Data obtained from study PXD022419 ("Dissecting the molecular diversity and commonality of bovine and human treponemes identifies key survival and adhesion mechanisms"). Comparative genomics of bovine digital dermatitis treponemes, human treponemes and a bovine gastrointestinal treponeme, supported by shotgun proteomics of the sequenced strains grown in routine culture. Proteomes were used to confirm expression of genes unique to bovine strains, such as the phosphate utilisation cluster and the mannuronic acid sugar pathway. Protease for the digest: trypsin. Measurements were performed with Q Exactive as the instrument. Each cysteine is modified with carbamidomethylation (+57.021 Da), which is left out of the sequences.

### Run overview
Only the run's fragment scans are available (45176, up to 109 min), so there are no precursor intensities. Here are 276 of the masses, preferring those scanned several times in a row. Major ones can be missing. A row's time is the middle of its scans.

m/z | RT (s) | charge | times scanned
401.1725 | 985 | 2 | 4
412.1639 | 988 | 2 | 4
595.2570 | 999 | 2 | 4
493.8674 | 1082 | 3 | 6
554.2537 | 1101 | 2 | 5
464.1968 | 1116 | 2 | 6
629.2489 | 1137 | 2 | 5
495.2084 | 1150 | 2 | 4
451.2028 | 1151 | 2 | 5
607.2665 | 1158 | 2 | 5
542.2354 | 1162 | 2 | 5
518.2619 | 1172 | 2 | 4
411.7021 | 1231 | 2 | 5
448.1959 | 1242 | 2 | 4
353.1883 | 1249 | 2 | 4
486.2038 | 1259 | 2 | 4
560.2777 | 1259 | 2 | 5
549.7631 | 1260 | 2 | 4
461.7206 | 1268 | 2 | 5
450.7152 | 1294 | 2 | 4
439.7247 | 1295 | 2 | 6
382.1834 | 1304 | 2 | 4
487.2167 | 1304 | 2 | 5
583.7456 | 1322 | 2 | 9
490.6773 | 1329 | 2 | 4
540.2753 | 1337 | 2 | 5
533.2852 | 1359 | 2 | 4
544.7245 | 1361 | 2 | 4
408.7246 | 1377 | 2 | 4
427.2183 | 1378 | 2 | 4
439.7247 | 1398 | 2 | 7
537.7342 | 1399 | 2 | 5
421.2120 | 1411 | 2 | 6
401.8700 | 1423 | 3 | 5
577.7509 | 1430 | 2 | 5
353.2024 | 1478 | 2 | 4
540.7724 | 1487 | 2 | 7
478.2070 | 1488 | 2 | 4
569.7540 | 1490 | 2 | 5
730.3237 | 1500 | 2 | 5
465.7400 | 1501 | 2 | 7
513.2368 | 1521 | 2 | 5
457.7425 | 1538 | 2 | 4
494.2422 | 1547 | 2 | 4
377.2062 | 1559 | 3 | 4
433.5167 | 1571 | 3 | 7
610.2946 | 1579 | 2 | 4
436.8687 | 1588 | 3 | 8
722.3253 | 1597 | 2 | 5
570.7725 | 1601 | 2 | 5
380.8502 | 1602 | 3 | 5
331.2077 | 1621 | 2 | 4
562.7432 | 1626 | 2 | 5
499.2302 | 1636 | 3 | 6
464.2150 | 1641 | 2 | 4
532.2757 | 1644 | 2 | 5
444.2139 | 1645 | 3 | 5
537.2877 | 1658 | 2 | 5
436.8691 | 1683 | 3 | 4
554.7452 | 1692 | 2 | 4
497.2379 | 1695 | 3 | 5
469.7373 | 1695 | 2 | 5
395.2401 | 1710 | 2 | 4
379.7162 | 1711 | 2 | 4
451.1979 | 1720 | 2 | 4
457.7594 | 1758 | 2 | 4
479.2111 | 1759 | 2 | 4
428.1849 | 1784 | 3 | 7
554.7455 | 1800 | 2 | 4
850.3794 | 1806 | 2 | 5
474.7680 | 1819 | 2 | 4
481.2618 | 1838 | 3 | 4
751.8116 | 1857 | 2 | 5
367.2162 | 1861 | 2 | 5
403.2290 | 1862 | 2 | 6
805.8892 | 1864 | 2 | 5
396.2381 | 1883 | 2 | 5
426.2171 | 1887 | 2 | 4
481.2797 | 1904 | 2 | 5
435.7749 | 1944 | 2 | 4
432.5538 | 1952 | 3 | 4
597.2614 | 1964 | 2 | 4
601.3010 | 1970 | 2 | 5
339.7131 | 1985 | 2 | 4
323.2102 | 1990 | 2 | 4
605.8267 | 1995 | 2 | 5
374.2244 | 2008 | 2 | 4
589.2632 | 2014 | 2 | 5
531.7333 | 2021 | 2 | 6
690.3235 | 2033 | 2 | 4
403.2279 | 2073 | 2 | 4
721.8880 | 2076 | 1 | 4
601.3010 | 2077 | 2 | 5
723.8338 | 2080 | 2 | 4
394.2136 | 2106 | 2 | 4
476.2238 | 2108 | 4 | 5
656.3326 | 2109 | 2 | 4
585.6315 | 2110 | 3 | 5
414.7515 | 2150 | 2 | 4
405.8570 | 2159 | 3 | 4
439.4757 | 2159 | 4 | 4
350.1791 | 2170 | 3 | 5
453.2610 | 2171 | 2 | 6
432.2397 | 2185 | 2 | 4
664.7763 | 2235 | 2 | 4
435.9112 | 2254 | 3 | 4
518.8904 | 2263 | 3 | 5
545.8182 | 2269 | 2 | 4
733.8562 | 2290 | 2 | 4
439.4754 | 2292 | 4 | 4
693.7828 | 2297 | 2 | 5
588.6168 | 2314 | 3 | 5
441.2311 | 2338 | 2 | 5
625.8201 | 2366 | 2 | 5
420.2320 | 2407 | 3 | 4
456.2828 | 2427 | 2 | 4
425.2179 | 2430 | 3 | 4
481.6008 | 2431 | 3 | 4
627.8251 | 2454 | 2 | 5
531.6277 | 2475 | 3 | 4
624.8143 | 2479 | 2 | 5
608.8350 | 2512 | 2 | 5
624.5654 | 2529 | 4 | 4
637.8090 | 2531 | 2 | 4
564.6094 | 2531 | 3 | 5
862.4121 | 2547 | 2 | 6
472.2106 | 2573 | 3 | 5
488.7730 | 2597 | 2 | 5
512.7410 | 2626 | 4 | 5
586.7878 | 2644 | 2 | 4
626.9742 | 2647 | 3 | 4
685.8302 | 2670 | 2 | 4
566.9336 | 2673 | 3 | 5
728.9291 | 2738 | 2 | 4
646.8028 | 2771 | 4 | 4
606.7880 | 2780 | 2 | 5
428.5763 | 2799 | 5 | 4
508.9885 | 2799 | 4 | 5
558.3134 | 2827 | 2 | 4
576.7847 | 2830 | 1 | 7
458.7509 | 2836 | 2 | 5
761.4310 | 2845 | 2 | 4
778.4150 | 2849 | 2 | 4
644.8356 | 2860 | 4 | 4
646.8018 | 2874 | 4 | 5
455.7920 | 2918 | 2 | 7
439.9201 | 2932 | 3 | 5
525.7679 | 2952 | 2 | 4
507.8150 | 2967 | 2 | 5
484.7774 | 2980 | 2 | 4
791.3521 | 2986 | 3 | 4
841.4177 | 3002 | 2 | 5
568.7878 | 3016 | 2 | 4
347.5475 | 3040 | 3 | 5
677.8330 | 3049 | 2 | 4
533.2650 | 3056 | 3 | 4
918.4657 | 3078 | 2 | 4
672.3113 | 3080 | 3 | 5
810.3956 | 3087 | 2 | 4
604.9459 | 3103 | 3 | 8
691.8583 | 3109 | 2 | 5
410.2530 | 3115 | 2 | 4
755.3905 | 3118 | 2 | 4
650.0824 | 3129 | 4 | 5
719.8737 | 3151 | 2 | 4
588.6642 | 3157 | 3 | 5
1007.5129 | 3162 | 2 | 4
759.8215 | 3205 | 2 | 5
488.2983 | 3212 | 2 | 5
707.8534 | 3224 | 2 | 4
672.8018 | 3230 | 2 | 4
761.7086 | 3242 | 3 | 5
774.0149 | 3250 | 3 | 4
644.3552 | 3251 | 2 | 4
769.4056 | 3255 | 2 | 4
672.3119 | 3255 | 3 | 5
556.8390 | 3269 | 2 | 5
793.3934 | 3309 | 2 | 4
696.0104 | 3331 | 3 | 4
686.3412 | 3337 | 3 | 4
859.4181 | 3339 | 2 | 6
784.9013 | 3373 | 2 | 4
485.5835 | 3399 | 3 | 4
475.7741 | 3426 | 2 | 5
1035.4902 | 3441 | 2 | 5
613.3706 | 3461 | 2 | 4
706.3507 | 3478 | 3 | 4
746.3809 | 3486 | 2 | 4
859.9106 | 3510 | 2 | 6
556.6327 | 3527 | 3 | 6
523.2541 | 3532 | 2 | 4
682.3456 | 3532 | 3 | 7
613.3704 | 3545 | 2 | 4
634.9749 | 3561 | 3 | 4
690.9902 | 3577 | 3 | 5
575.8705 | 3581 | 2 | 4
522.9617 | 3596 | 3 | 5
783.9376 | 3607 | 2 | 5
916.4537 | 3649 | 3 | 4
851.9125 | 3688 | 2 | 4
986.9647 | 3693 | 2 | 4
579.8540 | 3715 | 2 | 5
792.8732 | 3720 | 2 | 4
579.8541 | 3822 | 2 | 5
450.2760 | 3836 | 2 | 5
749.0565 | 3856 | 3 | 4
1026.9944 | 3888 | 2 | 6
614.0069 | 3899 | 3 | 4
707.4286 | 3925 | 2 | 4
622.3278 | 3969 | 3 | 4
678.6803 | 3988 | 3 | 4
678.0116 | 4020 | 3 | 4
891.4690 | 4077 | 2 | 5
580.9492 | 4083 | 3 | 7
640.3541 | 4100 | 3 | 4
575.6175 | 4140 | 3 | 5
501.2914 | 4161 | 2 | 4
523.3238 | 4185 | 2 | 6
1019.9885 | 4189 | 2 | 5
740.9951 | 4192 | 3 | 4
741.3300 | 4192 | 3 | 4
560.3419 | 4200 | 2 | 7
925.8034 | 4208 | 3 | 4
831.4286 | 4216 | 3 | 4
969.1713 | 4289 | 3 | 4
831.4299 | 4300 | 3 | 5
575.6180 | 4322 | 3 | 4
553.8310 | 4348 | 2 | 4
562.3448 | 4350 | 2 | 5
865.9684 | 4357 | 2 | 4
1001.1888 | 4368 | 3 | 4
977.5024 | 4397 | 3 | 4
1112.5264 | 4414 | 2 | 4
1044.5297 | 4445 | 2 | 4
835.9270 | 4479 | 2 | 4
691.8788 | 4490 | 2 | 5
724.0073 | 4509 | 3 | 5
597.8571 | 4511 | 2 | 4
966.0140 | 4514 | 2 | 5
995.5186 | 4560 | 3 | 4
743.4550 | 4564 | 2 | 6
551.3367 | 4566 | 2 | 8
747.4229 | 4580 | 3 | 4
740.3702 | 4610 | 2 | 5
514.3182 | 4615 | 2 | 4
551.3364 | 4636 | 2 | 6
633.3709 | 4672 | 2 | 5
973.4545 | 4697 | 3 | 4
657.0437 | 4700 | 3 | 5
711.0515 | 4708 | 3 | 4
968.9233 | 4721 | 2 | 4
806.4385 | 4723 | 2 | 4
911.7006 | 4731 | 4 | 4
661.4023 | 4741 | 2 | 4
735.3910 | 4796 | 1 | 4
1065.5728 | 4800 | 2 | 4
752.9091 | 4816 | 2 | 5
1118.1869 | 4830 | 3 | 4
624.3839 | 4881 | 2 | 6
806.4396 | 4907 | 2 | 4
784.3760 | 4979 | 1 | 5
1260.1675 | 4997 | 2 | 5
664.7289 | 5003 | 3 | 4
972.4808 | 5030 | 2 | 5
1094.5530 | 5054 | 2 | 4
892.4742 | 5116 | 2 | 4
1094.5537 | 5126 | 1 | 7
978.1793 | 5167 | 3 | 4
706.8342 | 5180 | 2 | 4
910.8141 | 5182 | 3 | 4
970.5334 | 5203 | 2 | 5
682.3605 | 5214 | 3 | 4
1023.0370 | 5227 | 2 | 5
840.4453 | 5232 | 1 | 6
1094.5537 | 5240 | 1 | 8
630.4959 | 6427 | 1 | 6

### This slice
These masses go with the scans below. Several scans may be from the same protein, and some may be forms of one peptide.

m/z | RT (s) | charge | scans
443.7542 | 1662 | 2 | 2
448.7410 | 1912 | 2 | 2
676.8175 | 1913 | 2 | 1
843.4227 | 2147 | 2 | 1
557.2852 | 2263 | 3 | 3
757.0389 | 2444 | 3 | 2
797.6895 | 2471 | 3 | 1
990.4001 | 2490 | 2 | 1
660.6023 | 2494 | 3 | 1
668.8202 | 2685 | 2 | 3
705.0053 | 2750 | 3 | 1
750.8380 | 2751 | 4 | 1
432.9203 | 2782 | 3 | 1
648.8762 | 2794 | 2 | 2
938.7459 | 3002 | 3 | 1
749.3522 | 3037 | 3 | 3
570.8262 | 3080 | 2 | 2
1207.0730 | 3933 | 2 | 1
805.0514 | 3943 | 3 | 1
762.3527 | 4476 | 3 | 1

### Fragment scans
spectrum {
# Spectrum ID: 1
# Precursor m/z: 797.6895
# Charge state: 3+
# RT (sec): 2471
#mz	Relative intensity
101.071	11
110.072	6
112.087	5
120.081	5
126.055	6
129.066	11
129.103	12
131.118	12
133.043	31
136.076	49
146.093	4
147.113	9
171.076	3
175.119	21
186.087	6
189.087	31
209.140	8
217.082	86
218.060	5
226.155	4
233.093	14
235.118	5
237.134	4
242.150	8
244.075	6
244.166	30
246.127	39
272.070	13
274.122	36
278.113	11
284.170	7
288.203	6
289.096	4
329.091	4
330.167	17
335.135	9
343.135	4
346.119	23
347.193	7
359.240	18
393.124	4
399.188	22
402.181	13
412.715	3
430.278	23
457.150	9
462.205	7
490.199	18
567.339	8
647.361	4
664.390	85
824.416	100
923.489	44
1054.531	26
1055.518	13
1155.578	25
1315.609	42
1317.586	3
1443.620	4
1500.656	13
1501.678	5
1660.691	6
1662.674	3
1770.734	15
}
Proposed sequence: SEICIQCGQCTMVCPHAAIR (prob. 99%)
Peak identities: 175.119 [y1]; 288.203 [y2]; 359.240 [y3]; 430.278 [y4]; 567.339 [y5]; 284.170 [y5²⁺]; 664.390 [y6]; 824.416 [y7]; 412.715 [y7²⁺]; 923.489 [y8]; 1054.531 [y9]; 1155.578 [y10]; 1315.609 [y11]; 217.082 [b2]; 330.167 [b3]; 490.199 [b4]; 647.361 [y6-NH3]; 189.087 [a2]; 462.205 [a4]; 186.087 [internal GQ]; 218.060 [internal CG]; 235.118 [internal PH]; 242.150 [internal IQ]; 246.127 [internal IC-CO]; 274.122 [internal IC]; 289.096 [internal QC]; 346.119 [internal QCG]; 393.124 [internal CTM]; 402.181 [internal CIQ]; 101.071 [Q immonium]; 110.072 [H immonium]; 112.087 [R-NH3 immonium]; 133.043 [C(cam) immonium]

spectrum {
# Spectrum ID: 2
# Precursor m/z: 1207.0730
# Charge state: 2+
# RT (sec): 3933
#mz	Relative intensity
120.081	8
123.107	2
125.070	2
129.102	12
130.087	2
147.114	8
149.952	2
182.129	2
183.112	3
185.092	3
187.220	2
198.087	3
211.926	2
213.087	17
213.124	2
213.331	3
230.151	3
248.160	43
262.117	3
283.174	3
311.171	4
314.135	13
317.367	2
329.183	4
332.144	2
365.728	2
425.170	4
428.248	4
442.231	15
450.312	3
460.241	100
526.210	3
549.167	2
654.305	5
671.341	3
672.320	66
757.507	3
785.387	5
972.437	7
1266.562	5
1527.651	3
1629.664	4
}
Proposed sequence: KAEVENWDFFFNTIPDPDTK (prob. 90%)
Peak identities: 147.114 [y1]; 248.160 [y2]; 460.241 [y4]; 672.320 [y6]; 329.183 [b3]; 428.248 [b4]; 671.341 [b6]; 972.437 [b8]; 1266.562 [b10]; 129.102 [y1-H2O]; 130.087 [y1-NH3]; 230.151 [y2-H2O]; 442.231 [y4-H2O]; 182.129 [b2-H2O]; 183.112 [b2-NH3]; 311.171 [b3-H2O]; 654.305 [b6-NH3]; 185.092 [internal PD-CO]; 213.087 [internal PD]; 262.117 [internal FN]; 314.135 [internal PDT]; 425.170 [internal PDPD]; 526.210 [internal PDPDT]; 120.081 [F immonium]

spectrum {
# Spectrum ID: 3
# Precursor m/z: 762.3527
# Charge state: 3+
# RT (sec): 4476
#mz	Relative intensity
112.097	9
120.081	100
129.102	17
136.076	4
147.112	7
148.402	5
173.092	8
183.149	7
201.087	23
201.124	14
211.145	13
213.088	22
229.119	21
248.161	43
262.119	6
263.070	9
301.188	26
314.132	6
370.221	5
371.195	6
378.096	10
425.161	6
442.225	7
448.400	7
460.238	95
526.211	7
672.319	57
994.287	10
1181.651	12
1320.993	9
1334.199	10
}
Against scan 2, this peptide measures about 128.10 Da lighter. Recurring here: that scan's y1, y2, y4 and y6. Moved by the same mass: that scan's b3 to 201.087 (b2 here).
Proposed sequence: AEVENWDFFFNTIPDPDTK (prob. 90%)
Peak identities: 147.112 [y1]; 248.161 [y2]; 460.238 [y4]; 672.319 [y6]; 201.087 [b2]; 129.102 [y1-H2O]; 442.225 [y4-H2O]; 526.211 [b5-NH3]; 173.092 [a2]; 183.149 [internal IP-CO]; 201.124 [internal EV-CO]; 211.145 [internal IP]; 213.088 [internal PD]; 229.119 [internal EV]; 262.119 [internal FN]; 314.132 [internal PDT]; 120.081 [F immonium]

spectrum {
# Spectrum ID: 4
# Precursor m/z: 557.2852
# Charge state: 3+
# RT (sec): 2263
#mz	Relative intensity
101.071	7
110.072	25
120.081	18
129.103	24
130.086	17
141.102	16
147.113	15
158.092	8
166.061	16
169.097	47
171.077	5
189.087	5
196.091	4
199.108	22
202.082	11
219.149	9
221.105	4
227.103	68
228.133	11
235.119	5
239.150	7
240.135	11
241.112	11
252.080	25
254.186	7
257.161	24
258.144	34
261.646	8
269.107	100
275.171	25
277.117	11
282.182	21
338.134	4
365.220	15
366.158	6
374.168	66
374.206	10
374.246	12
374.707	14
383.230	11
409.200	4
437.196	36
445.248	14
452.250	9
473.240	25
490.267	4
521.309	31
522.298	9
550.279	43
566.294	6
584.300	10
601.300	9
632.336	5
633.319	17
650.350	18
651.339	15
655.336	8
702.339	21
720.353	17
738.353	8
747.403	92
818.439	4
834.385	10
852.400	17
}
Proposed sequence: MHPAITSNAPEFVQK (prob. 99%)
Peak identities: 147.113 [y1]; 275.171 [y2]; 374.246 [y3]; 521.309 [y4]; 650.350 [y5]; 747.403 [y6]; 374.206 [y6²⁺]; 818.439 [y7]; 269.107 [b2]; 366.158 [b3]; 437.196 [b4]; 550.279 [b5]; 651.339 [b6]; 738.353 [b7]; 852.400 [b8]; 129.103 [y1-H2O]; 130.086 [y1-NH3]; 257.161 [y2-H2O]; 258.144 [y2-NH3]; 632.336 [y5-H2O]; 633.319 [b6-H2O]; 720.353 [b7-H2O]; 834.385 [b8-H2O]; 241.112 [a2]; 409.200 [a4]; 141.102 [internal PA-CO]; 169.097 [internal PA]; 171.077 [internal TS-H2O]; 189.087 [internal TS]; 199.108 [internal PE-CO]; 202.082 [internal SN]; 227.103 [internal PE]; 228.133 [internal VQ]; 235.119 [internal HP]; 277.117 [internal EF]; 282.182 [internal PAI]; 374.168 [internal PEF]; 383.230 [internal PAIT]; 473.240 [internal PEFV]; 584.300 [internal PAITSN]; 601.300 [internal PEFVQ]; 101.071 [Q immonium]; 110.072 [H immonium]; 120.081 [F immonium]

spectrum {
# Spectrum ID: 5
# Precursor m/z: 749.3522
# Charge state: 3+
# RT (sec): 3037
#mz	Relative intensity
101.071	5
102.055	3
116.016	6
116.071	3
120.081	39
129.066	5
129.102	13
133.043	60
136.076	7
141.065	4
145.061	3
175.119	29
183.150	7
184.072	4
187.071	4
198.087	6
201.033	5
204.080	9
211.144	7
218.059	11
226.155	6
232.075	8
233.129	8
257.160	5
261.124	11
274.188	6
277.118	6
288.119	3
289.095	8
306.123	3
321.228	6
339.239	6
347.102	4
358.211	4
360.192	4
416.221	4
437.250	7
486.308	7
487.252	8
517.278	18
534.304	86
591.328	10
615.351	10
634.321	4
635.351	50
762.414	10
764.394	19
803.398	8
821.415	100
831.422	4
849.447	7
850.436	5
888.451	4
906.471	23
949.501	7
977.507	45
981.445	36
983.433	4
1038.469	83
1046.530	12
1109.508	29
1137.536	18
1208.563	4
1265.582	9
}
Proposed sequence: KPLFEFSGACAGCGETPYVR (prob. 99%)
Peak identities: 175.119 [y1]; 274.188 [y2]; 437.250 [y3]; 534.304 [y4]; 635.351 [y5]; 764.394 [y6]; 821.415 [y7]; 981.445 [y8]; 1038.469 [y9]; 1109.508 [y10]; 226.155 [b2]; 339.239 [b3]; 486.308 [b4]; 615.351 [b5]; 762.414 [b6]; 849.447 [b7]; 906.471 [b8]; 977.507 [b9]; 1137.536 [b10]; 257.160 [y2-NH3]; 517.278 [y4-NH3]; 803.398 [y7-H2O]; 321.228 [b3-H2O]; 416.221 [b7-H2O²⁺]; 101.071 [internal GA-CO]; 129.066 [internal GA]; 145.061 [internal SG]; 183.150 [internal PL-CO]; 187.071 [internal GE]; 204.080 [internal AC-CO]; 211.144 [internal PL]; 218.059 [internal GC]; 232.075 [internal AC]; 233.129 [internal PY-CO]; 261.124 [internal PY]; 277.118 [internal FE]; 288.119 [internal GET]; 289.095 [internal GAC]; 347.102 [internal CGE]; 358.211 [internal PLF]; 360.192 [internal PYV]; 487.252 [internal PLFE]; 634.321 [internal PLFEF]; 102.055 [E immonium]; 120.081 [F immonium]; 133.043 [C(cam) immonium]; 136.076 [Y immonium]

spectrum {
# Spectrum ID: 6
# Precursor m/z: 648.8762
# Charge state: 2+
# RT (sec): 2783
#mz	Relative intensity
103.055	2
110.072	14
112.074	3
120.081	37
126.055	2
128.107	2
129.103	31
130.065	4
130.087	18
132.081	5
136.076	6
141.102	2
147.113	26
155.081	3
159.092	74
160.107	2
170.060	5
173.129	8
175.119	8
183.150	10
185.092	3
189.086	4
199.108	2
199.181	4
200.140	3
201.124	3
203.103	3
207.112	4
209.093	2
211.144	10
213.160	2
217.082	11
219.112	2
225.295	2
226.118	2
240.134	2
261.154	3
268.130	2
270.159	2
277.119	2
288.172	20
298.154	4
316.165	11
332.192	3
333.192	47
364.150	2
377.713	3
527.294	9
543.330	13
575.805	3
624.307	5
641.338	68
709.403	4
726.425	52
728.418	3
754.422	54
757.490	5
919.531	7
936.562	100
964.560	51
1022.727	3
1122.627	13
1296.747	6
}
Proposed sequence: RGIAENIPIWK (prob. 99%)
Peak identities: 147.113 [y1]; 333.192 [y2]; 543.330 [y4]; 527.294 [b5]; 641.338 [b6]; 754.422 [b7]; 377.713 [b7²⁺]; 964.560 [b9]; 129.103 [y1-H2O]; 130.087 [y1-NH3]; 316.165 [y2-NH3]; 1122.627 [y10-H2O]; 624.307 [b6-NH3]; 726.425 [a7]; 936.562 [a9]; 1296.747 [precursor]; 183.150 [internal IP-CO]; 211.144 [internal IP]; 159.092 [W immonium]

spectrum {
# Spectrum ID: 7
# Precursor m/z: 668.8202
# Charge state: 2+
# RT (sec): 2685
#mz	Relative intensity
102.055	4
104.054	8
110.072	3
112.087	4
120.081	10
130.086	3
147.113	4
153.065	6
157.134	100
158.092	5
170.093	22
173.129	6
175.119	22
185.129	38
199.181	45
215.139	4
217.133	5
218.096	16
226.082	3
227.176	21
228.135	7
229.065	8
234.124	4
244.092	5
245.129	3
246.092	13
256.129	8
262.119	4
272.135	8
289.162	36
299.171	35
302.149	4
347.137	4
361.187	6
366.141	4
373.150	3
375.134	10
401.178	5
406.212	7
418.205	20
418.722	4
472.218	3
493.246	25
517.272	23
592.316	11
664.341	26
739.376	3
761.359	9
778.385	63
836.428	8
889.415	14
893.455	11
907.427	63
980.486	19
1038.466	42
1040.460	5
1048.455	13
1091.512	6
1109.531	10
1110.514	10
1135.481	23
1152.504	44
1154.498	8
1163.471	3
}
Proposed sequence: AINMENFVENR (prob. 99%)
Peak identities: 175.119 [y1]; 289.162 [y2]; 418.205 [y3]; 517.272 [y4]; 664.341 [y5]; 778.385 [y6]; 907.427 [y7]; 1038.466 [y8]; 1152.504 [y9]; 185.129 [b2]; 299.171 [b3]; 158.092 [y1-NH3]; 272.135 [y2-NH3]; 401.178 [y3-NH3]; 761.359 [y6-NH3]; 889.415 [y7-H2O]; 1135.481 [y9-NH3]; 157.134 [a2]; 218.096 [internal NM-CO]; 226.082 [internal EN-H2O]; 228.135 [internal IN]; 234.124 [internal NF-CO]; 244.092 [internal EN]; 246.092 [internal NM]; 262.119 [internal NF]; 361.187 [internal NFV]; 375.134 [internal NME]; 102.055 [E immonium]; 104.054 [M immonium]; 112.087 [R-NH3 immonium]; 120.081 [F immonium]
Another precursor seems to contribute: ILESGPFVSCVK (2+), giving 147.113 [y1]; 227.176 [b2]; 406.212 [y3]; 493.246 [y4]; 592.316 [y5]; 739.376 [y6]; 836.428 [y7]; 893.455 [y8]; 980.486 [y9]; 1109.531 [y10]

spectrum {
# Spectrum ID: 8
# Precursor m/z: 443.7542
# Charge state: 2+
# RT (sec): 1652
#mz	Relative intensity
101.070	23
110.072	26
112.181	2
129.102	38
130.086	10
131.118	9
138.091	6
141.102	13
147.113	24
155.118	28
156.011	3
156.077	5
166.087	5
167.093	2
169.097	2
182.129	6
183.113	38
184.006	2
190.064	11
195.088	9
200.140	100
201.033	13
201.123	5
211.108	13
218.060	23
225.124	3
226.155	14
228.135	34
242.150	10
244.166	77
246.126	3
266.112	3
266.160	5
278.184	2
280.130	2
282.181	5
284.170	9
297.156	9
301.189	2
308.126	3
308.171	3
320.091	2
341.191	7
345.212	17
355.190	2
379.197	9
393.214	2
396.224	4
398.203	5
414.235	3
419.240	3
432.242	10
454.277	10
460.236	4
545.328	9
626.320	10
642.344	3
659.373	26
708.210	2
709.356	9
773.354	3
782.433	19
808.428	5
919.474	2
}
Proposed sequence: NLNLSTPK (prob. 99%)
Peak identities: 147.113 [y1]; 244.166 [y2]; 345.212 [y3]; 432.242 [y4]; 545.328 [y5]; 659.373 [y6]; 228.135 [b2]; 129.102 [y1-H2O]; 130.086 [y1-NH3]; 226.155 [y2-H2O]; 414.235 [y4-H2O]; 642.344 [y6-NH3]; 211.108 [b2-NH3]; 626.320 [b6-NH3]; 200.140 [a2]; 183.113 [internal LS-H2O]; 201.123 [internal LS]

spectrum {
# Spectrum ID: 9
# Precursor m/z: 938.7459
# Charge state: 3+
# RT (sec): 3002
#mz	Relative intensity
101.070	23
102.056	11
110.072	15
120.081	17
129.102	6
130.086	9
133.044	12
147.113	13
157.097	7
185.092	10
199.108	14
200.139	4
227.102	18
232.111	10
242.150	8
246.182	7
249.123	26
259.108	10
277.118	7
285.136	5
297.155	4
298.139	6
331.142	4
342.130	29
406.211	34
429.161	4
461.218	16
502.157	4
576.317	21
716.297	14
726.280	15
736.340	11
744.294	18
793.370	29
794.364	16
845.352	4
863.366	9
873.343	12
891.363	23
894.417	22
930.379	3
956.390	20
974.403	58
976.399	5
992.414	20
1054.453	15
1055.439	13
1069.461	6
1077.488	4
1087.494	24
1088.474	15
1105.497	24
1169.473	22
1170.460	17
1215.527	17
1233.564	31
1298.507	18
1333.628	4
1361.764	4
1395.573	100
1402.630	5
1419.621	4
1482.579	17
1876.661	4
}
Proposed sequence: EFENSHFTIQVSPEDCTGCGLCVK (prob. 99%)
Peak identities: 147.113 [y1]; 246.182 [y2]; 406.211 [y3]; 576.317 [y5]; 736.340 [y6]; 793.370 [y7]; 894.417 [y8]; 1054.453 [y9]; 1169.473 [y10]; 1298.507 [y11]; 1395.573 [y12]; 277.118 [b2]; 744.294 [b6]; 891.363 [b7]; 992.414 [b8]; 1105.497 [b9]; 1233.564 [b10]; 129.102 [y1-H2O]; 130.086 [y1-NH3]; 259.108 [b2-H2O]; 726.280 [b6-H2O]; 873.343 [b7-H2O]; 974.403 [b8-H2O]; 1087.494 [b9-H2O]; 1088.474 [b9-NH3]; 1402.630 [b12-NH3]; 102.056 [a1]; 249.123 [a2]; 716.297 [a6]; 863.366 [a7]; 157.097 [internal SP-CO]; 185.092 [internal SP]; 199.108 [internal PE-CO]; 227.102 [internal PE]; 242.150 [internal IQ]; 285.136 [internal HF]; 331.142 [internal CGL]; 342.130 [internal PED]; 429.161 [internal SPED]; 502.157 [internal PEDC]; 101.070 [Q immonium]; 110.072 [H immonium]; 120.081 [F immonium]; 133.044 [C(cam) immonium]

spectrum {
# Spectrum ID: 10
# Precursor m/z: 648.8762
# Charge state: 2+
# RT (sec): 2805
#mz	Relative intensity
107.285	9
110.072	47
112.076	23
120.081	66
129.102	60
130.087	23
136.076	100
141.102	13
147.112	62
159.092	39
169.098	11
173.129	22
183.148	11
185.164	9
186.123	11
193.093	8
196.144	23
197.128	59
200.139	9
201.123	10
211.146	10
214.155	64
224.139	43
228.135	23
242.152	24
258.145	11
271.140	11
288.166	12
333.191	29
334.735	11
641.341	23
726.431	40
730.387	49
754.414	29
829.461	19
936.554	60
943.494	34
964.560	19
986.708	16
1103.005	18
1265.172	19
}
Same precursor as scan 6 and at about the same time. Shared peaks include that scan's b6, b7, b9, y1 and y2.
Proposed sequence: RGIAENIPIWK (prob. 90%)
Peak identities: 147.112 [y1]; 333.191 [y2]; 641.341 [b6]; 754.414 [b7]; 964.560 [b9]; 129.102 [y1-H2O]; 130.087 [y1-NH3]; 936.554 [a9]; 159.092 [W immonium]

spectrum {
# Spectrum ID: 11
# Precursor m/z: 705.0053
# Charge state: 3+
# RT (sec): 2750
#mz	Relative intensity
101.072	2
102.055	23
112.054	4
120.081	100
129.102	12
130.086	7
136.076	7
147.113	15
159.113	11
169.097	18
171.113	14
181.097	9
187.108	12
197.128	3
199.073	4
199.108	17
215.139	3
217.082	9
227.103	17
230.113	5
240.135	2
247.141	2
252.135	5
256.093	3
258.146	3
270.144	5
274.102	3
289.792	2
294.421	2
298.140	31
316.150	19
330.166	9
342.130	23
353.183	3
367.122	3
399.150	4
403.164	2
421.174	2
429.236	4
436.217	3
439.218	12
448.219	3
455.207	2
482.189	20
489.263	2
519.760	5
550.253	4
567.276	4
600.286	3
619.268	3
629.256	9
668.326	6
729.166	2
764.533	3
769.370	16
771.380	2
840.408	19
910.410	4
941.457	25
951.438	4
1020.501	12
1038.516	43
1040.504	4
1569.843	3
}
Proposed sequence: VSELPEDGTFPTATTQYEK (prob. 99%)
Peak identities: 147.113 [y1]; 439.218 [y3]; 567.276 [y4]; 668.326 [y5]; 769.370 [y6]; 840.408 [y7]; 941.457 [y8]; 1038.516 [y9]; 519.760 [y9²⁺]; 187.108 [b2]; 316.150 [b3]; 429.236 [b4]; 129.102 [y1-H2O]; 130.086 [y1-NH3]; 258.146 [y2-H2O]; 550.253 [y4-NH3]; 1020.501 [y9-H2O]; 169.097 [b2-H2O]; 298.140 [b3-H2O]; 910.410 [b9-H2O]; 159.113 [a2]; 171.113 [internal PT-CO]; 181.097 [internal PT-H2O]; 199.073 [internal SE-H2O]; 199.108 [internal PT]; 217.082 [internal SE]; 227.103 [internal PE]; 230.113 [internal TQ]; 252.135 [internal PTA-H2O]; 256.093 [internal DGT-H2O]; 270.144 [internal PTA]; 274.102 [internal DGT]; 330.166 [internal SEL]; 342.130 [internal PED]; 399.150 [internal PEDG]; 403.164 [internal QYE-H2O]; 421.174 [internal QYE]; 101.072 [Q immonium]; 102.055 [E immonium]; 120.081 [F immonium]; 136.076 [Y immonium]

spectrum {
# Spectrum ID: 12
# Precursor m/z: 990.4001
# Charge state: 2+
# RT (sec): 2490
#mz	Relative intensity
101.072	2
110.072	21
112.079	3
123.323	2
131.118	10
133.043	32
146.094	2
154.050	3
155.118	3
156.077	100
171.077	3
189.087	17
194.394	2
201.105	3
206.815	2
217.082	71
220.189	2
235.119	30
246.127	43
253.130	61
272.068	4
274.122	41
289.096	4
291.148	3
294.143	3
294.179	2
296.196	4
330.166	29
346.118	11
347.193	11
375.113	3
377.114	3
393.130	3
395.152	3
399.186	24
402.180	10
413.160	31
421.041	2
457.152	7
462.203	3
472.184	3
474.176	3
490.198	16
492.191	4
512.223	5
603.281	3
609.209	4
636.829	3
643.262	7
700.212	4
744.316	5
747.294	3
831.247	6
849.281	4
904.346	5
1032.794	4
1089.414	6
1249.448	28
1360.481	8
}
Relative to scan 1, the neutral mass is about 411.26 Da lighter. Recurring here: that scan's b2, b3 and b4. Moved by the same mass: scan 1's y5 to 156.077 (y1 here), y6 to 253.130 (y2 here), y7 to 413.160 (y3 here), y8 to 512.223 (y4 here), y9 to 643.262 (y5 here).
Proposed sequence: SEICIQCGQCTMVCPH (prob. 99%)
Peak identities: 156.077 [y1]; 253.130 [y2]; 413.160 [y3]; 512.223 [y4]; 643.262 [y5]; 744.316 [y6]; 904.346 [y7]; 1089.414 [y9]; 1249.448 [y10]; 217.082 [b2]; 330.166 [b3]; 490.198 [b4]; 603.281 [b5]; 235.119 [y2-H2O]; 395.152 [y3-H2O]; 1360.481 [y11-NH3]; 472.184 [b4-H2O]; 189.087 [a2]; 462.203 [a4]; 246.127 [internal IC-CO]; 274.122 [internal IC]; 289.096 [internal QC]; 346.118 [internal QCG]; 402.180 [internal CIQ]; 474.176 [internal QCGQ]; 492.191 [internal CTMV]; 101.072 [Q immonium]; 110.072 [H immonium]; 133.043 [C(cam) immonium]

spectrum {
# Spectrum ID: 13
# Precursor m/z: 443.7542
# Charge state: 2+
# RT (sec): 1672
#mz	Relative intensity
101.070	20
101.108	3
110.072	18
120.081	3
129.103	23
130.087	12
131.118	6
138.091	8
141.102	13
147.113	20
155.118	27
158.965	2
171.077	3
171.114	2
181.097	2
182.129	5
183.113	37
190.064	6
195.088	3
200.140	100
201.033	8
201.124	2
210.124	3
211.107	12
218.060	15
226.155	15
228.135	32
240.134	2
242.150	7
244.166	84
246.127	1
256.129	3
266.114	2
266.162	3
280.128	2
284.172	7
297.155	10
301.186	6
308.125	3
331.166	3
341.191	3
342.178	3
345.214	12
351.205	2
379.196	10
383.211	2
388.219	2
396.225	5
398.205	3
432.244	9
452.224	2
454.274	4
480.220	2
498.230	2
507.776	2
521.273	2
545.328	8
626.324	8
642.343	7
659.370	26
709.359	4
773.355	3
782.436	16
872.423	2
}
The same precursor as scan 8 and at about the same time. Recurring here: scan 8's b2, y1, y2, y3, y4, y5 and y6.
Proposed sequence: NLNLSTPK (prob. 99%)
Peak identities: 147.113 [y1]; 244.166 [y2]; 345.214 [y3]; 432.244 [y4]; 545.328 [y5]; 659.370 [y6]; 228.135 [b2]; 342.178 [b3]; 129.103 [y1-H2O]; 130.087 [y1-NH3]; 226.155 [y2-H2O]; 642.343 [y6-NH3]; 210.124 [b2-H2O]; 211.107 [b2-NH3]; 200.140 [a2]; 183.113 [internal LS-H2O]; 201.124 [internal LS]; 101.108 [K immonium]

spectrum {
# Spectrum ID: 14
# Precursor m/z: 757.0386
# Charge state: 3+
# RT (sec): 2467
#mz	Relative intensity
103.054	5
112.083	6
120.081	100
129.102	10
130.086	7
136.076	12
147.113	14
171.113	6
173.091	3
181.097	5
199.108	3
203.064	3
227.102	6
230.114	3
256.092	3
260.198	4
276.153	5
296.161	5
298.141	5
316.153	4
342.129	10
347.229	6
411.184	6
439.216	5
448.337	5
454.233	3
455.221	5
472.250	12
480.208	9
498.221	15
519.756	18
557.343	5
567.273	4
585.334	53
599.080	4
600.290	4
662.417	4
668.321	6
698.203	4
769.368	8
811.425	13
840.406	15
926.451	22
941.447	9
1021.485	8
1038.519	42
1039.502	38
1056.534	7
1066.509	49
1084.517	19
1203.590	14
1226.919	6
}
Relative to scan 11, the neutral mass is about 156.10 Da heavier. Recurring here: scan 11's y1, y3, y4, y5, y6, y7, y8 and y9²⁺. Moved by the same mass: scan 11's b3 to 472.250 (b4 here), b4 to 585.334 (b5 here).
Proposed sequence: RVSELPEDGTFPTATTQYEK (prob. 99%)
Peak identities: 147.113 [y1]; 276.153 [y2]; 439.216 [y3]; 567.273 [y4]; 668.321 [y5]; 769.368 [y6]; 840.406 [y7]; 941.447 [y8]; 519.756 [y9²⁺]; 472.250 [b4]; 585.334 [b5]; 811.425 [b7]; 926.451 [b8]; 1084.517 [b10]; 129.102 [y1-H2O]; 130.086 [y1-NH3]; 1021.485 [y9-NH3]; 454.233 [b4-H2O]; 455.221 [b4-NH3]; 1066.509 [b10-H2O]; 171.113 [internal PT-CO]; 173.091 [internal TA]; 181.097 [internal PT-H2O]; 199.108 [internal PT]; 227.102 [internal PE]; 230.114 [internal TQ]; 342.129 [internal PED]; 120.081 [F immonium]; 136.076 [Y immonium]

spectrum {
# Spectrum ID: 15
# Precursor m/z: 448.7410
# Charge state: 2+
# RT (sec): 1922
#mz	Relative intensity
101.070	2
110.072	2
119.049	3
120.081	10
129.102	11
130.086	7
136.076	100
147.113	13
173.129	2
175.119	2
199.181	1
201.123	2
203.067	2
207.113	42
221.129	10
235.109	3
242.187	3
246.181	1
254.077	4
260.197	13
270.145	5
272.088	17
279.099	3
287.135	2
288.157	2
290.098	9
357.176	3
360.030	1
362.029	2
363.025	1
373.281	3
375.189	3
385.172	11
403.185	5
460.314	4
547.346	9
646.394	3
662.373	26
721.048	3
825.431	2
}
Proposed sequence: AYDSSLLK (prob. 99%)
Peak identities: 147.113 [y1]; 260.197 [y2]; 373.281 [y3]; 460.314 [y4]; 547.346 [y5]; 662.373 [y6]; 825.431 [y7]; 235.109 [b2]; 129.102 [y1-H2O]; 130.086 [y1-NH3]; 242.187 [y2-H2O]; 207.113 [a2]; 173.129 [internal SL-CO]; 201.123 [internal SL]; 203.067 [internal DS]; 270.145 [internal SSL-H2O]; 272.088 [internal DSS-H2O]; 279.099 [internal YD]; 288.157 [internal SSL]; 290.098 [internal DSS]; 403.185 [internal DSSL]; 136.076 [Y immonium]

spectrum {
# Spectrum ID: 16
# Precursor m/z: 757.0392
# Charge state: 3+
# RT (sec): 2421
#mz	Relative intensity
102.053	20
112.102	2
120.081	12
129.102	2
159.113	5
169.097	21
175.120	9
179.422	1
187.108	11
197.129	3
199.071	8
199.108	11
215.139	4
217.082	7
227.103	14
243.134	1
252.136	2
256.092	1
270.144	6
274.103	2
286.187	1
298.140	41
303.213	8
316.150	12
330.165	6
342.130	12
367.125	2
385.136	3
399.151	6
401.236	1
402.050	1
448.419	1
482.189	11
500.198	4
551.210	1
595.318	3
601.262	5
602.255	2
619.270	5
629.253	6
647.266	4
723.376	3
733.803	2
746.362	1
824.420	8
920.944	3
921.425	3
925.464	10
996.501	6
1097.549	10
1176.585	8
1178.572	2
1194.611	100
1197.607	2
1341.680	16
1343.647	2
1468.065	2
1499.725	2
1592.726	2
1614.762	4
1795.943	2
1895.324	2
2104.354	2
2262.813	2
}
Against scan 11, the neutral mass is about 156.10 Da heavier. Recurring here: that scan's b2 and b3. Moved by the same mass: that scan's y1 to 303.213 (y2 here), y3 to 595.318 (y4 here), y4 to 723.376 (y5 here), y5 to 824.420 (y6 here), y6 to 925.464 (y7 here).
Proposed sequence: VSELPEDGTFPTATTQYEKR (prob. 99%)
Peak identities: 175.120 [y1]; 303.213 [y2]; 595.318 [y4]; 723.376 [y5]; 824.420 [y6]; 925.464 [y7]; 996.501 [y8]; 1097.549 [y9]; 1194.611 [y10]; 1341.680 [y11]; 1499.725 [y13]; 1614.762 [y14]; 920.944 [y16²⁺]; 187.108 [b2]; 316.150 [b3]; 286.187 [y2-NH3]; 1176.585 [y10-H2O]; 169.097 [b2-H2O]; 298.140 [b3-H2O]; 159.113 [a2]; 199.071 [internal SE-H2O]; 199.108 [internal PT]; 215.139 [internal EL-CO]; 217.082 [internal SE]; 227.103 [internal PE]; 243.134 [internal EL]; 252.136 [internal PTA-H2O]; 256.092 [internal DGT-H2O]; 270.144 [internal PTA]; 274.103 [internal DGT]; 330.165 [internal SEL]; 342.130 [internal PED]; 399.151 [internal PEDG]; 500.198 [internal PEDGT]; 647.266 [internal PEDGTF]; 120.081 [F immonium]

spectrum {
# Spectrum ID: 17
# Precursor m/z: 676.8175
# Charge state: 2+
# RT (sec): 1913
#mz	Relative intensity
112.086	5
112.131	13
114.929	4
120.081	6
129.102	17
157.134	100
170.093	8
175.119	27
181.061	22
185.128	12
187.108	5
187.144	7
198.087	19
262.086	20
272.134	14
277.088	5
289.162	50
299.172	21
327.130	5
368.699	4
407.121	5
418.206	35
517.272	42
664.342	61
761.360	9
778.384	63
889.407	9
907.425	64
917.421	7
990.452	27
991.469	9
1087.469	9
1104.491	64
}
Relative to scan 7, this peptide measures about 15.99 Da heavier. Recurring here: that scan's b3, y1, y2, y3, y4, y5, y6 and y7.
Proposed sequence: AINM(+15.99)ENFVENR (prob. 99%)
Peak identities: 175.119 [y1]; 289.162 [y2]; 418.206 [y3]; 517.272 [y4]; 664.342 [y5]; 778.384 [y6]; 907.425 [y7]; 185.128 [b2]; 299.172 [b3]; 272.134 [y2-NH3]; 761.360 [y6-NH3]; 889.407 [y7-H2O]; 917.421 [b8-H2O]; 157.134 [a2]; 262.086 [internal NM(+15.99)]; 277.088 [internal M(+15.99)E]; 112.086 [R-NH3 immonium]; 120.081 [F immonium]

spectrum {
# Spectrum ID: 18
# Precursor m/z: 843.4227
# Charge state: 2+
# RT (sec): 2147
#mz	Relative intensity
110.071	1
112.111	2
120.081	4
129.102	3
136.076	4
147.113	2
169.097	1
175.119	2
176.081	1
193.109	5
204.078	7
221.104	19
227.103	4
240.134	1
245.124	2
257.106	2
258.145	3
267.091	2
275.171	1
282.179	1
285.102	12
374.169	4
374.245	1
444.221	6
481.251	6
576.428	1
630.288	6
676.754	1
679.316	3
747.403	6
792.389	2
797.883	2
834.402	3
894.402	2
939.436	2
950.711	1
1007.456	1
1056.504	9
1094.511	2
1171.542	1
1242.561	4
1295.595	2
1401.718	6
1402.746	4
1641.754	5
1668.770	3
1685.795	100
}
Against scan 4, the neutral mass is about 16.00 Da heavier. The peaks in common include scan 4's y1, y2 and y6. Shifted by that mass: scan 4's b2 to 285.102.
Proposed sequence: M(+15.99)HPAITSNAPEFVQK (prob. 90%)
Peak identities: 147.113 [y1]; 275.171 [y2]; 747.403 [y6]; 285.102 [b2]; 939.436 [b9]; 129.102 [y1-H2O]; 258.145 [y2-NH3]; 221.104 [b2-CH4SO]; 267.091 [b2-H2O]; 257.106 [a2]; 110.071 [H immonium]; 120.081 [F immonium]

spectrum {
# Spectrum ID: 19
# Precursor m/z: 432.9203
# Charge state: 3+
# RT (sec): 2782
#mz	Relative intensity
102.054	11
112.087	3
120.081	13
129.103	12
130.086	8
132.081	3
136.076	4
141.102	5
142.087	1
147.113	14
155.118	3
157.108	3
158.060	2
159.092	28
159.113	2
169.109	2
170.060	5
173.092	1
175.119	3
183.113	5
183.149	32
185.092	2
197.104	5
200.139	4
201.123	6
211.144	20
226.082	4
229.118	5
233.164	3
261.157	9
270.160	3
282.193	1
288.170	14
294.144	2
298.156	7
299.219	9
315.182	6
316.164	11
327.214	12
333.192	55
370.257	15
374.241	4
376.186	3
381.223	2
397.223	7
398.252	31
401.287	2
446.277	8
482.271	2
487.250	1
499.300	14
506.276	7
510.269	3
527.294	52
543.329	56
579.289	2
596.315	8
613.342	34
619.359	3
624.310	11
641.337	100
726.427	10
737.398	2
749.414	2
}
The same neutral mass as scan 6, at another charge and at about the same time. Recurring here: scan 6's b5, b6, y1, y2 and y4.
Proposed sequence: RGIAENIPIWK (prob. 99%)
Peak identities: 147.113 [y1]; 333.192 [y2]; 446.277 [y3]; 543.329 [y4]; 327.214 [b3]; 398.252 [b4]; 527.294 [b5]; 641.337 [b6]; 129.103 [y1-H2O]; 130.086 [y1-NH3]; 315.182 [y2-H2O]; 316.164 [y2-NH3]; 197.104 [b2-NH3]; 381.223 [b4-NH3]; 510.269 [b5-NH3]; 624.310 [b6-NH3]; 737.398 [b7-NH3]; 299.219 [a3]; 370.257 [a4]; 499.300 [a5]; 613.342 [a6]; 183.149 [internal IP-CO]; 211.144 [internal IP]; 397.223 [internal PIW]; 102.054 [E immonium]; 112.087 [R-NH3 immonium]; 159.092 [W immonium]

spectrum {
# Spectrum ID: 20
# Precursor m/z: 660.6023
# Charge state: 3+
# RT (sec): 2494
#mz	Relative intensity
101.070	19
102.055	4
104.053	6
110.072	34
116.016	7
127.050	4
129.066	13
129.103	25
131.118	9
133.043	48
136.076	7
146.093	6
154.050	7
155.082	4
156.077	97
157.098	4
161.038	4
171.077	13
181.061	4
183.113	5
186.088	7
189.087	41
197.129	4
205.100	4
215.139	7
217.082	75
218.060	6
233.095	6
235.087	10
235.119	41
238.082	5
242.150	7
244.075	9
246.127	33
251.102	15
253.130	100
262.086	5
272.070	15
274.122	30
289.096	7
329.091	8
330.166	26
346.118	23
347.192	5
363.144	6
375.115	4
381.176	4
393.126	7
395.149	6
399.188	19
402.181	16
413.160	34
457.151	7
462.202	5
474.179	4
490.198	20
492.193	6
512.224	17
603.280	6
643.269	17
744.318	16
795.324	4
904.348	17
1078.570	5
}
Same neutral mass as scan 12, in a different charge state and at about the same time. Shared peaks include scan 12's b5, y1, y2, y3, y4, y5, y6 and y7.
Proposed sequence: SEICIQCGQCTMVCPH (prob. 99%)
Peak identities: 156.077 [y1]; 253.130 [y2]; 413.160 [y3]; 512.224 [y4]; 643.269 [y5]; 744.318 [y6]; 904.348 [y7]; 217.082 [b2]; 330.166 [b3]; 490.198 [b4]; 603.280 [b5]; 235.119 [y2-H2O]; 395.149 [y3-H2O]; 189.087 [a2]; 462.202 [a4]; 186.088 [internal GQ]; 205.100 [internal TM-CO]; 218.060 [internal CG]; 233.095 [internal TM]; 242.150 [internal IQ]; 244.075 [internal CT-H2O]; 246.127 [internal IC-CO]; 262.086 [internal CT]; 274.122 [internal IC]; 289.096 [internal QC]; 346.118 [internal QCG]; 375.115 [internal CTM-H2O]; 393.126 [internal CTM]; 402.181 [internal CIQ]; 474.179 [internal QCGQ]; 492.193 [internal CTMV]; 101.070 [Q immonium]; 102.055 [E immonium]; 104.053 [M immonium]; 110.072 [H immonium]; 133.043 [C(cam) immonium]

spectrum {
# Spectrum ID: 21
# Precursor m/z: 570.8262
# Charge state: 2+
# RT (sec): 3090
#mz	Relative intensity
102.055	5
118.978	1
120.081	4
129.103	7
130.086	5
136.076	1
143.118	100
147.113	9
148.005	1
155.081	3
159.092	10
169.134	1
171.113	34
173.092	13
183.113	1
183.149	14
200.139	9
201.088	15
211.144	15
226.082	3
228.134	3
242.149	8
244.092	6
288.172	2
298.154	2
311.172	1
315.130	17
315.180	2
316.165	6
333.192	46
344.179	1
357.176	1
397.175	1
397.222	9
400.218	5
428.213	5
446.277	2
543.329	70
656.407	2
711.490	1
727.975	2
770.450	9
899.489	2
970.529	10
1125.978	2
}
Relative to scan 6, the neutral mass is about 156.10 Da lighter. The peaks in common include that scan's y1, y2 and y4.
Proposed sequence: GIAENIPIWK (prob. 99%)
Peak identities: 147.113 [y1]; 333.192 [y2]; 446.277 [y3]; 543.329 [y4]; 656.407 [y5]; 770.450 [y6]; 899.489 [y7]; 970.529 [y8]; 171.113 [b2]; 242.149 [b3]; 129.103 [y1-H2O]; 130.086 [y1-NH3]; 315.180 [y2-H2O]; 316.165 [y2-NH3]; 143.118 [a2]; 173.092 [internal AE-CO]; 183.149 [internal IP-CO]; 200.139 [internal NI-CO]; 201.088 [internal AE]; 211.144 [internal IP]; 226.082 [internal EN-H2O]; 228.134 [internal NI]; 244.092 [internal EN]; 315.130 [internal AEN]; 357.176 [internal ENI]; 397.222 [internal PIW]; 428.213 [internal IAEN]; 102.055 [E immonium]; 159.092 [W immonium]

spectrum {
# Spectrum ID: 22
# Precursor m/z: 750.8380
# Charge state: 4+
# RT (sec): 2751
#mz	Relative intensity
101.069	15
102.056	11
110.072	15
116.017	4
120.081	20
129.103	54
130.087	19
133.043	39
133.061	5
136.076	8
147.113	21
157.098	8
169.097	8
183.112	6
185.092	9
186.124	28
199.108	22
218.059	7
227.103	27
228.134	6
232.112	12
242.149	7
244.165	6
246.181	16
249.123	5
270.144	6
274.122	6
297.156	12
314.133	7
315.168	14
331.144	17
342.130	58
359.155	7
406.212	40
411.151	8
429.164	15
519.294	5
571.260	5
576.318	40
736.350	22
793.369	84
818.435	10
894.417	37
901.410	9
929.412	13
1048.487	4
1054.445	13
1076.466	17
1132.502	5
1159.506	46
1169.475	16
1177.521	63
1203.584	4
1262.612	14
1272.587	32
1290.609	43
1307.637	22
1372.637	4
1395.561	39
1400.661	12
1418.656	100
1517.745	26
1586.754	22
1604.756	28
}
Proposed sequence: GKEFENSHFTIQVSPEDCTGCGLCVK as its M+1 isotope (prob. 99%)
Peak identities: 147.113 [y1]; 246.181 [y2]; 406.212 [y3]; 519.294 [y4]; 576.318 [y5]; 736.350 [y6]; 793.369 [y7]; 894.417 [y8]; 1054.445 [y9]; 1169.475 [y10]; 1395.561 [y12]; 186.124 [b2]; 315.168 [b3]; 929.412 [b8]; 1076.466 [b9]; 1177.521 [b10]; 1290.609 [b11]; 1418.656 [b12]; 1517.745 [b13]; 1604.756 [b14]; 1132.502 [b20²⁺]; 129.103 [y1-H2O]; 130.087 [y1-NH3]; 169.097 [b2-NH3]; 297.156 [b3-H2O]; 1159.506 [b10-H2O]; 1272.587 [b11-H2O]; 1400.661 [b12-H2O]; 1586.754 [b14-H2O]; 1048.487 [a9]; 1262.612 [a11]; 157.098 [internal SP-CO]; 185.092 [internal SP]; 199.108 [internal PE-CO]; 218.059 [internal GC]; 227.103 [internal PE]; 228.134 [internal QV]; 242.149 [internal IQ]; 249.123 [internal FT]; 274.122 [internal LC]; 314.133 [internal SPE]; 331.144 [internal CGL]; 342.130 [internal PED]; 429.164 [internal SPED]; 101.069 [Q immonium]; 102.056 [E immonium]; 110.072 [H immonium]; 120.081 [F immonium]; 133.043 [C(cam) immonium]

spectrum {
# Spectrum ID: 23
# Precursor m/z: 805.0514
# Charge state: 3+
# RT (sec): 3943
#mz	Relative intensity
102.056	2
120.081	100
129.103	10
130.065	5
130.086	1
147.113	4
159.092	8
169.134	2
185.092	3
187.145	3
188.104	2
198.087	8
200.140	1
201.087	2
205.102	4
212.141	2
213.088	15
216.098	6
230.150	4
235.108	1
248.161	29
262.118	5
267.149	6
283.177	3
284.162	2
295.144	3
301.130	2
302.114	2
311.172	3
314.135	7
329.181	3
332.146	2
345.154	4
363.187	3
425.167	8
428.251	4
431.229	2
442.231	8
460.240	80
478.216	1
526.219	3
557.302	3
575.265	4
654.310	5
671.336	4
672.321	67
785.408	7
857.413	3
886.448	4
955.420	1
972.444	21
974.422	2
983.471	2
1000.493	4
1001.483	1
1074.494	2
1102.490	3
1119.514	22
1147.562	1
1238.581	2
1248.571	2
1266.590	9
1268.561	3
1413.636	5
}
Same neutral mass as scan 2, in a different charge state and at about the same time. Shared peaks include that scan's b4, b6, b8, b10, y1, y2, y4 and y6.
Proposed sequence: KAEVENWDFFFNTIPDPDTK (prob. 99%)
Peak identities: 147.113 [y1]; 248.161 [y2]; 363.187 [y3]; 460.240 [y4]; 575.265 [y5]; 672.321 [y6]; 785.408 [y7]; 886.448 [y8]; 1000.493 [y9]; 1147.562 [y10]; 200.140 [b2]; 329.181 [b3]; 428.251 [b4]; 671.336 [b6]; 857.413 [b7]; 972.444 [b8]; 1119.514 [b9]; 1266.590 [b10]; 1413.636 [b11]; 129.103 [y1-H2O]; 130.086 [y1-NH3]; 230.150 [y2-H2O]; 442.231 [y4-H2O]; 983.471 [y9-NH3]; 311.172 [b3-H2O]; 654.310 [b6-NH3]; 955.420 [b8-NH3]; 478.216 [b8-NH3²⁺]; 1102.490 [b9-NH3]; 1248.571 [b10-H2O]; 1074.494 [b18-H2O²⁺]; 1238.581 [a10]; 185.092 [internal PD-CO]; 188.104 [internal NT-CO]; 198.087 [internal NT-H2O]; 201.087 [internal AE]; 213.088 [internal PD]; 216.098 [internal NT]; 262.118 [internal FN]; 267.149 [internal FF-CO]; 295.144 [internal FF]; 301.130 [internal NW]; 302.114 [internal WD]; 314.135 [internal PDT]; 425.167 [internal PDPD]; 102.056 [E immonium]; 120.081 [F immonium]; 159.092 [W immonium]

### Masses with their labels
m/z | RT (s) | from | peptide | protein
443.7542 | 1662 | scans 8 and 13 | NLNLSTPK | Pyruvate ferredoxin/flavodoxin oxidoreductase (S6A867)
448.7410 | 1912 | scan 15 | AYDSSLLK | Pyruvate ferredoxin/flavodoxin oxidoreductase (S6A867)
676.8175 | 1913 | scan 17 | AINM(+15.99)ENFVENR | Pyruvate ferredoxin/flavodoxin oxidoreductase (S6A867)
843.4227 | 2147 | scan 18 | M(+15.99)HPAITSNAPEFVQK | Pyruvate ferredoxin/flavodoxin oxidoreductase (S6A867)
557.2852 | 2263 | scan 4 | MHPAITSNAPEFVQK | Pyruvate ferredoxin/flavodoxin oxidoreductase (S6A867)
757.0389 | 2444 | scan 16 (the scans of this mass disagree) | VSELPEDGTFPTATTQYEKR | Pyruvate ferredoxin/flavodoxin oxidoreductase (S6A867)
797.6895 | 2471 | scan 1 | SEICIQCGQCTMVCPHAAIR | Pyruvate ferredoxin/flavodoxin oxidoreductase (S6A867)
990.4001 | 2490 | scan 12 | SEICIQCGQCTMVCPH | Pyruvate ferredoxin/flavodoxin oxidoreductase (S6A867)
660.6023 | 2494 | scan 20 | SEICIQCGQCTMVCPH | Pyruvate ferredoxin/flavodoxin oxidoreductase (S6A867)
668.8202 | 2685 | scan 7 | AINMENFVENR | Pyruvate ferredoxin/flavodoxin oxidoreductase (S6A867)
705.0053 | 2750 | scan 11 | VSELPEDGTFPTATTQYEK | Pyruvate ferredoxin/flavodoxin oxidoreductase (S6A867)
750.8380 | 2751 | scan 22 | GKEFENSHFTIQVSPEDCTGCGLCVK as its M+1 isotope | Pyruvate ferredoxin/flavodoxin oxidoreductase (S6A867)
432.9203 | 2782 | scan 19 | RGIAENIPIWK | Pyruvate ferredoxin/flavodoxin oxidoreductase (S6A867)
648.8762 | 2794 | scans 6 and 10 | RGIAENIPIWK | Pyruvate ferredoxin/flavodoxin oxidoreductase (S6A867)
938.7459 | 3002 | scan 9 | EFENSHFTIQVSPEDCTGCGLCVK | Pyruvate ferredoxin/flavodoxin oxidoreductase (S6A867)
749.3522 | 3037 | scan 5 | KPLFEFSGACAGCGETPYVR | Pyruvate ferredoxin/flavodoxin oxidoreductase (S6A867)
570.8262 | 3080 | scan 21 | GIAENIPIWK | Pyruvate ferredoxin/flavodoxin oxidoreductase (S6A867)
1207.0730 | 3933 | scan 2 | KAEVENWDFFFNTIPDPDTK | Pyruvate ferredoxin/flavodoxin oxidoreductase (S6A867)
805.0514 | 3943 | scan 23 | KAEVENWDFFFNTIPDPDTK | Pyruvate ferredoxin/flavodoxin oxidoreductase (S6A867)
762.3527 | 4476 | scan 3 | AEVENWDFFFNTIPDPDTK | Pyruvate ferredoxin/flavodoxin oxidoreductase (S6A867)

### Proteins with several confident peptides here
- Scans 1, 2, 3, 4, 5, 6, 7, 8, 9, 10, 11, 12, 13, 14, 15, 16, 17, 18, 19, 20, 21, 22 and 23: 16 peptides of Pyruvate ferredoxin/flavodoxin oxidoreductase (TPE_0803, S6A867, Treponema pedis). These scans cover residues 627-641, 655-705, 708-715, 728-753, 767-805 and 811-830 of its 1178 residues.